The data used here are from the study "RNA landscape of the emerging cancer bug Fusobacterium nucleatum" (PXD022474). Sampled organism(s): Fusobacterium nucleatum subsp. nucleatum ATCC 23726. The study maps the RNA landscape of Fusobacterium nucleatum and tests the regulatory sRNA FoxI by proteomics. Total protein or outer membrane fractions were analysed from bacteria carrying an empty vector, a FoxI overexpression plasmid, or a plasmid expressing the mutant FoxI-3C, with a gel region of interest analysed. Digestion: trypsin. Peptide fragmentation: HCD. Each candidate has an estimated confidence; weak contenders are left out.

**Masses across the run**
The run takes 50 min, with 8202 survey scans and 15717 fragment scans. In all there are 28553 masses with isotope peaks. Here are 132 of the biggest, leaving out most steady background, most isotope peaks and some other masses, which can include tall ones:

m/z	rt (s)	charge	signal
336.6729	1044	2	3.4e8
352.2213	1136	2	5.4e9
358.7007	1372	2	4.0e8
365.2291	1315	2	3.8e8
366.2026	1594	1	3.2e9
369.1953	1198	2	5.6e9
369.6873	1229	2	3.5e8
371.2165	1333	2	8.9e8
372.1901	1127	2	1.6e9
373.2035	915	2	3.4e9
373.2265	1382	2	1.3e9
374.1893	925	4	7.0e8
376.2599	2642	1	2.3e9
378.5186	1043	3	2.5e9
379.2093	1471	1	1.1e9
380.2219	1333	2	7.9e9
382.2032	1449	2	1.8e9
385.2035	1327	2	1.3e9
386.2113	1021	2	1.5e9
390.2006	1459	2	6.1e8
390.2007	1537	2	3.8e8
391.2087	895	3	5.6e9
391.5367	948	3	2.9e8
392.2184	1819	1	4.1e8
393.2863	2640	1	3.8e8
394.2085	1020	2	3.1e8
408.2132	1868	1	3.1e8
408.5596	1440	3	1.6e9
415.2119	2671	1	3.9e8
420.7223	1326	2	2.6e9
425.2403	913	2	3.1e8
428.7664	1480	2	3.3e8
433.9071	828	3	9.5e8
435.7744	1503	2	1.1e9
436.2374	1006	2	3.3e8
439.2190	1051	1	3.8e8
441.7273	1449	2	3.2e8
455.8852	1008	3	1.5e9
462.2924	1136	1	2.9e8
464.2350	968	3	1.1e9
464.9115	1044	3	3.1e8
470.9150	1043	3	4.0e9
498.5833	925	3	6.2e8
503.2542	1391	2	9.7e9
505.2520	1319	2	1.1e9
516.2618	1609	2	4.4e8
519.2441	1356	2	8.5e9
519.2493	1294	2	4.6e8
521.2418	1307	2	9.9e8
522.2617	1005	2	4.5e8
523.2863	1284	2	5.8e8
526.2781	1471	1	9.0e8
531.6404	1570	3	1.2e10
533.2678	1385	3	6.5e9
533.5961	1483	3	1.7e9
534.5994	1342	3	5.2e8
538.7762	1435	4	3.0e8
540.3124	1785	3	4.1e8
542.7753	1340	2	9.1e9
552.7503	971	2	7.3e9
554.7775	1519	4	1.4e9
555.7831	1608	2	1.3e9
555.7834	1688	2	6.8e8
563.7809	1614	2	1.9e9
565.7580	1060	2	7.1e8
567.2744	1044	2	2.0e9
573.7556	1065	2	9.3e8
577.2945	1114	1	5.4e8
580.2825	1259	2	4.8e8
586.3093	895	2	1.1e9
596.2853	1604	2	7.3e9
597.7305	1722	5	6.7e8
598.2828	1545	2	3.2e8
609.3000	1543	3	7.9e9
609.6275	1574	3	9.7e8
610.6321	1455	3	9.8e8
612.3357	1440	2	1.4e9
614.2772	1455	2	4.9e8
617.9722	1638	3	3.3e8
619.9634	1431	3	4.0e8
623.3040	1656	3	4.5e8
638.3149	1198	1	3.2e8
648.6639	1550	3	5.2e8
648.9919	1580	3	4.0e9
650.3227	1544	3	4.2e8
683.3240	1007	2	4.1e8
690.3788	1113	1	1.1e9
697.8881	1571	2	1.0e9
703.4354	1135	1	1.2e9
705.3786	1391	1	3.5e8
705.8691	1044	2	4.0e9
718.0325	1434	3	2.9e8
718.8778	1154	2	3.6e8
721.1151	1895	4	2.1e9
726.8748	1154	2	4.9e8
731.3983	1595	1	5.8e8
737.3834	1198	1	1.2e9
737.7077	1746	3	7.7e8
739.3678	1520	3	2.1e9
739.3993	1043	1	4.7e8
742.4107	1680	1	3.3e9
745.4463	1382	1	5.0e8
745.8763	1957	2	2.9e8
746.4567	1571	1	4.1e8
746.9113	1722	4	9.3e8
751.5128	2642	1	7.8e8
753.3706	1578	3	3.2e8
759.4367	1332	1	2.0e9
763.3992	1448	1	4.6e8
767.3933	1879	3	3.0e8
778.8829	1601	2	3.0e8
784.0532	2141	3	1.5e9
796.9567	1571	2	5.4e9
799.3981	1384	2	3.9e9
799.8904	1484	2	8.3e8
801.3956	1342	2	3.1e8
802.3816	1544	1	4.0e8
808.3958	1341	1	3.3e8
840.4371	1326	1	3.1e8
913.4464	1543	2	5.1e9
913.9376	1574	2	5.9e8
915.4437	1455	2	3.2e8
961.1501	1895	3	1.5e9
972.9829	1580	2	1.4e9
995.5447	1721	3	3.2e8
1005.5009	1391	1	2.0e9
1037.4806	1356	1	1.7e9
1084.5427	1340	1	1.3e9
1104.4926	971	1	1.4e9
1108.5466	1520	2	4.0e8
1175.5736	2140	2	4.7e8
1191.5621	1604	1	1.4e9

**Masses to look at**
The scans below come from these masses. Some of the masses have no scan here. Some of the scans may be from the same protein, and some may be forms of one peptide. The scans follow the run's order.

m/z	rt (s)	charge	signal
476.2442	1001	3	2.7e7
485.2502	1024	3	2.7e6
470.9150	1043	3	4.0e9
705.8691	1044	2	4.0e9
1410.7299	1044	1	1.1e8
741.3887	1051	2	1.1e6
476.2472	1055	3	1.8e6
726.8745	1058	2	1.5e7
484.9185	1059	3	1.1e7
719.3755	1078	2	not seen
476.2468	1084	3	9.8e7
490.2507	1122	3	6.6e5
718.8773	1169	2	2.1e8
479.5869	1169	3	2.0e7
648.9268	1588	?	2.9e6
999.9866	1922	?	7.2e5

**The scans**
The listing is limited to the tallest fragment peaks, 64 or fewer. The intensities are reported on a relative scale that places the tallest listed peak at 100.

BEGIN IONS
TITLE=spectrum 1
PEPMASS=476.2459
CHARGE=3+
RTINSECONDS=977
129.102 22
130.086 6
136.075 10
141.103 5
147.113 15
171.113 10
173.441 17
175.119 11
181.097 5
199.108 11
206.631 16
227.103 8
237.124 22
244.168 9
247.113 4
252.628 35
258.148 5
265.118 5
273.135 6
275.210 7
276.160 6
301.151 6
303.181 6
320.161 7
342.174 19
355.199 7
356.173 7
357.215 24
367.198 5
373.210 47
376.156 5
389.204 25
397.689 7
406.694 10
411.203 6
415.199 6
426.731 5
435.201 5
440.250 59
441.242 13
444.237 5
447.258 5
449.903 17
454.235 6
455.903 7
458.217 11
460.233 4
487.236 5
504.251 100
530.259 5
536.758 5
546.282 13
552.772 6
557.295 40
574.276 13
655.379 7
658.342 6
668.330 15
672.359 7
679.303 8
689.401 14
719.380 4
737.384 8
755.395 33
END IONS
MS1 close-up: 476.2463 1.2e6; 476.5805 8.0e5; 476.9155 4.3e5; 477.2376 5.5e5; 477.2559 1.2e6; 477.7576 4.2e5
Rank 1: KEVM[+15.9949]PAPTP[+15.9949]APEK
Confidence: 60%
Runners-up: KEVM[+15.9949]PAPTPAP[+15.9949]EK - 10%
Source protein: Major outer membrane protein (HMPREF0397_1003, D5RCR8), if the peptide is right
Assignments for the leading candidate:
129.10	y1-H2O
130.09	y1-NH3
147.11	y1
171.11	int PT-CO
181.10	int PT-H2O
199.11	int PT
227.10	int PE
247.11	int VM[+15.9949]
252.63	b4 2+
258.15	b2
276.16	y2
301.15	b5 2+
355.20	y3-H2O
357.22	b3
367.20	int PAPT
373.21	y3
376.16	int EVM[+15.9949]
415.20	int VM[+15.9949]PA
440.25	b4-CH4SO
504.25	b4
557.30	y5
658.34	y6
737.38	y7-H2O
755.40	y7

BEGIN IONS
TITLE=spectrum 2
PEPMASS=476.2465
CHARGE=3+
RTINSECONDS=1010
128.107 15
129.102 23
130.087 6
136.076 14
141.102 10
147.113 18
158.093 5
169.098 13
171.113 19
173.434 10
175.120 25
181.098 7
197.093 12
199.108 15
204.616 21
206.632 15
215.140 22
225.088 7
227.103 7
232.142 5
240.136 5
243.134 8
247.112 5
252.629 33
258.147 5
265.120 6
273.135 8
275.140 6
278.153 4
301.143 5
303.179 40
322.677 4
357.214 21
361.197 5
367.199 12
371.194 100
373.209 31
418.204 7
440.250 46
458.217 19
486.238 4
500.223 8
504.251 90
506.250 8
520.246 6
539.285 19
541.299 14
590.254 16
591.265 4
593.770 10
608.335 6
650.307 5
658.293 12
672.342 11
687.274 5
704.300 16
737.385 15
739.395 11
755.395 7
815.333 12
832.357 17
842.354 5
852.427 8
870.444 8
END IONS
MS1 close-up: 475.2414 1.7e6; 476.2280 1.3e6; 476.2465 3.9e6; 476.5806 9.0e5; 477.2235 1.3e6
Rank 1: KEVM[+15.9949]PAPTP[+15.9949]APEK
Confidence: 40%
Runners-up: KEVM[+15.9949]PAP[+15.9949]TPAPEK - 30%
Source protein: Major outer membrane protein (HMPREF0397_1003, D5RCR8), if the peptide is right
Assignments for the leading candidate:
129.10	y1-H2O
130.09	y1-NH3
147.11	y1
240.14	b2-H2O
252.63	b4 2+
258.15	b2
357.21	b3
367.20	int PAPT
373.21	y3
440.25	b4-CH4SO
486.24	b4-H2O
504.25	b4
539.29	y5-H2O
672.34	b6
737.39	y7-H2O
755.40	y7
852.43	b8-H2O
870.44	b8

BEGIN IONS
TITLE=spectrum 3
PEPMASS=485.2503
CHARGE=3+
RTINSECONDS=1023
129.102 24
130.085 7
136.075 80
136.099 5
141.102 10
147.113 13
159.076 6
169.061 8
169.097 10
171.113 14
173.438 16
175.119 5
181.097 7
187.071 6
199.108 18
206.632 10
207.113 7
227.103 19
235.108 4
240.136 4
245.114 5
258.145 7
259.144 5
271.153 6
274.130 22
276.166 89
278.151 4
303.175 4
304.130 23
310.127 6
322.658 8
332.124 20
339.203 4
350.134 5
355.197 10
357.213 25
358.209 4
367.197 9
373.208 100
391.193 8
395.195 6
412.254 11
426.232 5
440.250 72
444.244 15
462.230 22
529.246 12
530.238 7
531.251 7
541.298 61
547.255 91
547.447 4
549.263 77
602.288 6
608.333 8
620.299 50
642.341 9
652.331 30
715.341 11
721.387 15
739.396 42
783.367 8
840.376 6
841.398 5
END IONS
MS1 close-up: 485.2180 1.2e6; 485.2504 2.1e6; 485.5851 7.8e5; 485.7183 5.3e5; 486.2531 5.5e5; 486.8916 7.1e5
Rank 1: [+43.0058]-KEVM[+15.9949]PAPTPAPEK
Confidence: 60%
Source protein: Major outer membrane protein (HMPREF0397_1003, D5RCR8), if the peptide is right
Assignments:
129.10	y1-H2O
130.09	y1-NH3
147.11	y1
258.15	y2-H2O
271.15	y5 2+
274.13	b4 2+
322.66	b5 2+
355.20	y3-H2O
367.20	int PAPT
373.21	y3
395.20	int PAPE
426.23	y4-H2O
444.24	y4
529.25	b4-H2O
541.30	y5
547.26	b4
642.34	y6
715.34	b6
721.39	y7-H2O
739.40	y7

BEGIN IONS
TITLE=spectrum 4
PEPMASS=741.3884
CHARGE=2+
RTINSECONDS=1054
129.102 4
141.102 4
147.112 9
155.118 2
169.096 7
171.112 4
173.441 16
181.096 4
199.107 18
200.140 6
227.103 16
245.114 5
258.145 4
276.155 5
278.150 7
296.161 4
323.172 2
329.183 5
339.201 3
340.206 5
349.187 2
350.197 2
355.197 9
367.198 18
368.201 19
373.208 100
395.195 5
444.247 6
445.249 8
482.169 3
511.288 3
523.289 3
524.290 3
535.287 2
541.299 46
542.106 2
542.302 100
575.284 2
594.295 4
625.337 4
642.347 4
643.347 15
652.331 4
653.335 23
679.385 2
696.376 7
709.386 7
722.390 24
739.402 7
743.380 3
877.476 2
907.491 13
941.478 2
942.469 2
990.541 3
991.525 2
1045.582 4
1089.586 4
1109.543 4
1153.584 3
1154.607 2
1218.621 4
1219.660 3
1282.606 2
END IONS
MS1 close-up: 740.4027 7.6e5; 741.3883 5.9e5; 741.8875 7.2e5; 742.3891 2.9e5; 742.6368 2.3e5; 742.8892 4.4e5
Rank 1: AKEVM[+15.9949]PAPTPAPEK
Confidence: 99%
Source protein: Major outer membrane protein (HMPREF0397_1003, D5RCR8)
Assignments:
129.10	y1-H2O
147.11	y1
200.14	b2
258.15	y2-H2O
276.16	y2
278.15	int PTP-H2O
296.16	int PTP
329.18	b3
355.20	y3-H2O
367.20	int PAPT
373.21	y3
395.20	int PAPE
444.25	y4
445.25	y9-H2O 2+
511.29	b5-CH4SO
523.29	y5-H2O
535.29	int PAPTPA
541.30	y5
575.28	b5
642.35	y6
709.39	precursor-CH4SO 2+
739.40	y7
743.38	b7
877.48	b9-CH4SO
907.49	y9
941.48	b9
1153.58	y11

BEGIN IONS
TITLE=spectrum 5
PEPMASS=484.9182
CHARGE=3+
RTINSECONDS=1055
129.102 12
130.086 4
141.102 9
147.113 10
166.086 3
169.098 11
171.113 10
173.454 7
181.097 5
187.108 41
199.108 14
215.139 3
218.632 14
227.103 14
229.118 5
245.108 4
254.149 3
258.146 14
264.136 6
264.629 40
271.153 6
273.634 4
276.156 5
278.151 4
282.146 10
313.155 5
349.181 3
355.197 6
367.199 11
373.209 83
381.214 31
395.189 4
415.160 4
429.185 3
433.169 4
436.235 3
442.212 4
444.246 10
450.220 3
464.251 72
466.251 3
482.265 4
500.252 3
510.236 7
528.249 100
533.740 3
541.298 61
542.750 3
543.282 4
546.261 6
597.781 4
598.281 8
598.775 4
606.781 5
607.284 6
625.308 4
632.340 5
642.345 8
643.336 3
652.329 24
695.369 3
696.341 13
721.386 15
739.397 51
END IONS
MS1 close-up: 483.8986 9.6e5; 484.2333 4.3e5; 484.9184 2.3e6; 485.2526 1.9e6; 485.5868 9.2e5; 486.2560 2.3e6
Against scan 4, the neutral mass is about 29.03 Da lighter. Shared peaks include scan 4's y1, y2, y3, y4, y5, y6 and y7. Shifted by that mass: that scan's b2 to 171.11 (b1 here), b5 to 546.26 (b4 here).
Rank 1: [+42.0106]-KEVM[+15.9949]PAPTPAPEK
Confidence: 99%
Source protein: Major outer membrane protein (HMPREF0397_1003, D5RCR8)
Assignments:
129.10	y1-H2O
130.09	y1-NH3
141.10	int PA-CO
147.11	y1
169.10	int PA
171.11	b1
181.10	int PT-H2O
187.11	y3 2+
199.11	int PT
227.10	int PE
229.12	int EV
258.15	y2-H2O
264.63	b4-H2O 2+
271.15	y5 2+
273.63	b4 2+
276.16	y2
282.15	b2-H2O
313.16	b5-H2O 2+
355.20	y3-H2O
367.20	int PAPT
373.21	y3
381.21	b3-H2O
444.25	y4
464.25	int PAPTP
482.27	b4-CH4SO
528.25	b4-H2O
541.30	y5
546.26	b4
625.31	b5-H2O
642.35	y6
696.34	b6-H2O
721.39	y7-H2O
739.40	y7

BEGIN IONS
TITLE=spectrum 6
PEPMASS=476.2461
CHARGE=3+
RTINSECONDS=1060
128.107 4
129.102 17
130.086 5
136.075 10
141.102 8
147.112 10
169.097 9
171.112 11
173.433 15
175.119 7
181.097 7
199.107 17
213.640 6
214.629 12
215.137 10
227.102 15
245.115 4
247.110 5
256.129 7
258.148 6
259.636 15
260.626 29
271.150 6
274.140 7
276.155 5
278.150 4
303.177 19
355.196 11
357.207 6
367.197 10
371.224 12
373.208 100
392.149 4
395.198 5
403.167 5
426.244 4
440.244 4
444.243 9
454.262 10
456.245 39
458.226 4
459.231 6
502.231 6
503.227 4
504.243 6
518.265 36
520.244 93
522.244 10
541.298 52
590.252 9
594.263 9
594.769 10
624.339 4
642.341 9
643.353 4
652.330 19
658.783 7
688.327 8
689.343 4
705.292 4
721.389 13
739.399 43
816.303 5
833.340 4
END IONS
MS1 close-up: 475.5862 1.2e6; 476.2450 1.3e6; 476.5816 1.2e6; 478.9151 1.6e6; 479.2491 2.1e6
Compared with scan 5, the neutral mass is about 26.02 Da lighter. Shared peaks include scan 5's y1, y2, y3, y4, y5, y5 2+, y6 and y7. Moved by the same mass, divided by the ion's charge: scan 5's b4 to 520.24, b4 2+ to 260.63.
Rank 1: KEVM[+31.9898]PAPTPAPEK
Confidence: 90%
Source protein: Major outer membrane protein (HMPREF0397_1003, D5RCR8)
Assignments:
129.10	y1-H2O
130.09	y1-NH3
141.10	int PA-CO
147.11	y1
169.10	int PA
171.11	int PT-CO
181.10	int PT-H2O
199.11	int PT
227.10	int PE
258.15	b2
260.63	b4 2+
271.15	y5 2+
276.16	y2
355.20	y3-H2O
357.21	b3
367.20	int PAPT
373.21	y3
392.15	int EVM[+31.9898]
444.24	y4
502.23	b4-H2O
520.24	b4
541.30	y5
624.34	y6-H2O
642.34	y6
688.33	b6
721.39	y7-H2O
739.40	y7

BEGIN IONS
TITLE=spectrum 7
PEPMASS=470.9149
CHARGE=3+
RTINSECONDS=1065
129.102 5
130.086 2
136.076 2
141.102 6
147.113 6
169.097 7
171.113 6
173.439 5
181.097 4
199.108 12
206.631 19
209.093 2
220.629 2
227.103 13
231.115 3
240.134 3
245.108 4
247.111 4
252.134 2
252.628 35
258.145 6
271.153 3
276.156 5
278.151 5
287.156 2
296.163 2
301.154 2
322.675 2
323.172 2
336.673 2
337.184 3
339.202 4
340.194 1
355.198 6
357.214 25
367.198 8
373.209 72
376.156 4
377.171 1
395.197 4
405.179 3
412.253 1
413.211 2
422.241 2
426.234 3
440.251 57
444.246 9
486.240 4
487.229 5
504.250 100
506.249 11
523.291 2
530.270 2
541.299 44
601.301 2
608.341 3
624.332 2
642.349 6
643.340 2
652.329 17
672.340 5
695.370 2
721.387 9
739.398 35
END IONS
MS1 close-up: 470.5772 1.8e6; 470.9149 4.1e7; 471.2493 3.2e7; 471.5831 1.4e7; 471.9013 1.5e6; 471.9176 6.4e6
Compared with scan 5, the neutral mass is about 42.01 Da lighter. The peaks in common include that scan's y1, y2, y3, y4, y5, y5 2+, y6 and y7. Shifted by that mass, divided by the ion's charge: scan 5's b4 to 504.25, b4 2+ to 252.63.
Rank 1: KEVM[+15.9949]PAPTPAPEK
Confidence: 99%
Source protein: Major outer membrane protein (HMPREF0397_1003, D5RCR8)
Assignments:
129.10	y1-H2O
130.09	y1-NH3
141.10	int PA-CO
147.11	y1
169.10	int PA
171.11	int PT-CO
181.10	int PT-H2O
199.11	int PT
209.09	int PE-H2O
227.10	int PE
240.13	b2-H2O
247.11	int VM[+15.9949]
252.63	b4 2+
258.15	b2
271.15	y5 2+
276.16	y2
278.15	int PTP-H2O
296.16	int PTP
301.15	b5 2+
336.67	b6 2+
339.20	b3-H2O
355.20	y3-H2O
357.21	b3
367.20	int PAPT
373.21	y3
376.16	int EVM[+15.9949]
426.23	y4-H2O
440.25	b4-CH4SO
444.25	y4
486.24	b4-H2O
504.25	b4
523.29	y5-H2O
541.30	y5
601.30	b5
608.34	b6-CH4SO
624.33	y6-H2O
642.35	y6
672.34	b6
721.39	y7-H2O
739.40	y7

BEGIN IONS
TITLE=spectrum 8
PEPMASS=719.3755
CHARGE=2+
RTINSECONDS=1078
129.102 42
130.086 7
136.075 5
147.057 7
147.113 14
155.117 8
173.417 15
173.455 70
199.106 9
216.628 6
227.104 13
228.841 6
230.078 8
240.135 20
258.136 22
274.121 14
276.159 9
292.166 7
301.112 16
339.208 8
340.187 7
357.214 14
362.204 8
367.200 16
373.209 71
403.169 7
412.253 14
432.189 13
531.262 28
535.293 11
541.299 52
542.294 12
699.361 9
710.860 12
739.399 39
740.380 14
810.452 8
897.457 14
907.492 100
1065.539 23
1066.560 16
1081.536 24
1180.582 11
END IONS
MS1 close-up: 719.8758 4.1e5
Rank 1: no peptide assigned

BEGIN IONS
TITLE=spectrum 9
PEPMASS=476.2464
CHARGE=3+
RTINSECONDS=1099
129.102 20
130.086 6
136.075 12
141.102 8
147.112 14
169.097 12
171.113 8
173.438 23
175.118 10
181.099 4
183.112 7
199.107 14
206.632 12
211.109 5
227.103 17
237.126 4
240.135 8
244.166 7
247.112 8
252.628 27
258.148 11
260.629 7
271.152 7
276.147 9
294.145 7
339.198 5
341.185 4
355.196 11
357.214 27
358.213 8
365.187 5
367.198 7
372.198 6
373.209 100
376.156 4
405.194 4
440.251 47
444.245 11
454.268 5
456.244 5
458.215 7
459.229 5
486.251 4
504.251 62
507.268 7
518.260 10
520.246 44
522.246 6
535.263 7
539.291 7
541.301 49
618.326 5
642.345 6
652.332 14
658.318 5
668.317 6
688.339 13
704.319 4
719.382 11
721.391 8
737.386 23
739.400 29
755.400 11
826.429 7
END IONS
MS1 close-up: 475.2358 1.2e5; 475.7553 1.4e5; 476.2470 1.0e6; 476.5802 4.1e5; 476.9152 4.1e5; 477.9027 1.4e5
Relative to scan 7, this peptide measures about 15.99 Da heavier. Shared peaks include scan 7's b4 2+, y1, y3, y4, y5, y5 2+, y6 and y7. Moved by the same mass: that scan's b6 to 688.34.
Rank 1: KEVM[+15.9949]P[+15.9949]APTPAPEK
Confidence: 65%
Source protein: Major outer membrane protein (HMPREF0397_1003, D5RCR8), if the peptide is right
Assignments:
129.10	y1-H2O
130.09	y1-NH3
141.10	int AP-CO
147.11	y1
169.10	int AP
171.11	int PT-CO
181.10	int PT-H2O
199.11	int PT
227.10	int PE
240.14	b2-H2O
247.11	int VM[+15.9949]
252.63	b4 2+
258.15	b2
271.15	y5 2+
339.20	b3-H2O
355.20	y3-H2O
357.21	b3
367.20	int APTP
373.21	y3
376.16	int EVM[+15.9949]
440.25	b4-CH4SO
444.25	y4
504.25	b4
541.30	y5
642.35	y6
688.34	b6
721.39	y7-H2O
739.40	y7

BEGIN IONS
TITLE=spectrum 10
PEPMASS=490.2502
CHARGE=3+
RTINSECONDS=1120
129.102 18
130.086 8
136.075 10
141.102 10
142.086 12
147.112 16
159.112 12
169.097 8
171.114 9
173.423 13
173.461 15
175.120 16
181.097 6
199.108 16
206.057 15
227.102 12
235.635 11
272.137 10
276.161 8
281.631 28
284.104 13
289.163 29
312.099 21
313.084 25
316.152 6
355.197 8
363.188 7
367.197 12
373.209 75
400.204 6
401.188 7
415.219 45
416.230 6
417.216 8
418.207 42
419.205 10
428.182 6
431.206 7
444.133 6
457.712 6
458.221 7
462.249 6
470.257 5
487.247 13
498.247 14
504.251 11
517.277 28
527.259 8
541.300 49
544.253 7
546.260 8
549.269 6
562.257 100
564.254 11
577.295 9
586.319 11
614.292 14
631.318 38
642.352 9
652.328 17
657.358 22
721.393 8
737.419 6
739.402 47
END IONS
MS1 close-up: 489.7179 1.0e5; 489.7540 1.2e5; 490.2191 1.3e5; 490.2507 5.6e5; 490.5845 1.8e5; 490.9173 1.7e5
Compared with scan 7, the neutral mass is about 58.01 Da heavier. Recurring here: that scan's y1, y3, y5, y6 and y7. Shifted by that mass, divided by the ion's charge: scan 7's b2 to 316.15, b3 to 415.22, b4 to 562.26, b4 2+ to 281.63.
Rank 1: K[+58.0055]EVM[+15.9949]PAPTPAPEK
Confidence: 65%
Runners-up: [+58.0055]-KEVM[+15.9949]PAPTPAPEK - 5%
Source protein: Major outer membrane protein (HMPREF0397_1003, D5RCR8), if the peptide is right
Assignments for the leading candidate:
129.10	y1-H2O
130.09	y1-NH3
141.10	int PA-CO
147.11	y1
159.11	a1
169.10	int PA
199.11	b3-H2O 2+
227.10	int PE
281.63	b4 2+
316.15	b2
355.20	y3-H2O
367.20	int PAPT
373.21	y3
415.22	b3
504.25	b9-H2O 2+
541.30	y5
544.25	b4-H2O
562.26	b4
577.30	y11 2+
642.35	y6
721.39	y7-H2O
739.40	y7

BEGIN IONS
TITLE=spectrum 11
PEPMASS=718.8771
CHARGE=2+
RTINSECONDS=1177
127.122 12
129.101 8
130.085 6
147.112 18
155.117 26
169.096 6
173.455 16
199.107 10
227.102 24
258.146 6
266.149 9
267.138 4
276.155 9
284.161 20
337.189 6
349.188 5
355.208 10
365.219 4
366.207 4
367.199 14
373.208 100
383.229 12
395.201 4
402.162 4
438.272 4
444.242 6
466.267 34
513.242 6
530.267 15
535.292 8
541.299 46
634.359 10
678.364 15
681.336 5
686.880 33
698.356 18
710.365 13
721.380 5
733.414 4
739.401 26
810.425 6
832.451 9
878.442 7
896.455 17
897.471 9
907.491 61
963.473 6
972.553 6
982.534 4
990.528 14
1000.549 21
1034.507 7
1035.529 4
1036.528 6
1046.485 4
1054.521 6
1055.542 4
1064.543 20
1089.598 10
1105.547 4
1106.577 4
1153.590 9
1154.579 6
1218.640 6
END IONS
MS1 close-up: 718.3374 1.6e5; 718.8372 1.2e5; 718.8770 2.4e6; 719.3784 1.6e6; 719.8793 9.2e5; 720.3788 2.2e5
Against scan 5, this peptide measures about 15.99 Da lighter. Shared peaks include that scan's y1, y2, y3, y4, y5 and y7. Shifted by that mass: that scan's b4 to 530.27.
Rank 1: [+42.0106]-KEVMPAPTPAPEK
Confidence: 99%
Source protein: Major outer membrane protein (HMPREF0397_1003, D5RCR8)
Assignments:
129.10	y1-H2O
130.09	y1-NH3
147.11	y1
169.10	int PA
199.11	int PT
227.10	int PE
258.15	y2-H2O
266.15	int PAP
276.16	y2
367.20	int PAPT
373.21	y3
444.24	y4
513.24	b4-NH3
530.27	b4
535.29	int PAPTPA
541.30	y5
681.34	b6-NH3
698.36	b6
710.37	precursor-NH3 2+
721.38	y7-H2O
739.40	y7
810.43	y8
878.44	b8-H2O
896.46	b8
907.49	y9
1064.54	b10

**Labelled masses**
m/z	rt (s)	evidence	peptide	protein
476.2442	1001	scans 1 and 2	KEVM[+15.9949]PAPTP[+15.9949]APEK (uncertain)	Major outer membrane protein (D5RCR8), if the peptide is right
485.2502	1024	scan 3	[+43.0058]-KEVM[+15.9949]PAPTPAPEK (uncertain)	Major outer membrane protein (D5RCR8), if the peptide is right
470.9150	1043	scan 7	KEVM[+15.9949]PAPTPAPEK	Major outer membrane protein (D5RCR8)
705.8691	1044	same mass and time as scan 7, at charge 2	KEVM[+15.9949]PAPTPAPEK	Major outer membrane protein (D5RCR8)
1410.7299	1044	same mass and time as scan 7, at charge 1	KEVM[+15.9949]PAPTPAPEK	Major outer membrane protein (D5RCR8)
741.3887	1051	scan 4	AKEVM[+15.9949]PAPTPAPEK	Major outer membrane protein (D5RCR8)
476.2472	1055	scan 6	KEVM[+31.9898]PAPTPAPEK	Major outer membrane protein (D5RCR8)
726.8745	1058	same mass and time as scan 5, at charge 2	[+42.0106]-KEVM[+15.9949]PAPTPAPEK	Major outer membrane protein (D5RCR8)
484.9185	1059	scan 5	[+42.0106]-KEVM[+15.9949]PAPTPAPEK	Major outer membrane protein (D5RCR8)
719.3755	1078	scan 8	no label	-
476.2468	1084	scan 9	KEVM[+15.9949]P[+15.9949]APTPAPEK (uncertain)	Major outer membrane protein (D5RCR8), if the peptide is right
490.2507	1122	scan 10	K[+58.0055]EVM[+15.9949]PAPTPAPEK (uncertain)	Major outer membrane protein (D5RCR8), if the peptide is right
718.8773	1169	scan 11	[+42.0106]-KEVMPAPTPAPEK	Major outer membrane protein (D5RCR8)
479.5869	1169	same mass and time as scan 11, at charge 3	[+42.0106]-KEVMPAPTPAPEK	Major outer membrane protein (D5RCR8)
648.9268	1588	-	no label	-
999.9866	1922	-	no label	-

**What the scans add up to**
- Scans 4, 5, 6, 7 and 11: 2 peptides of Major outer membrane protein (HMPREF0397_1003, D5RCR8). These scans cover residues 20-33 of its 368 residues. Scans 1, 2, 3, 9 and 10 may belong here too.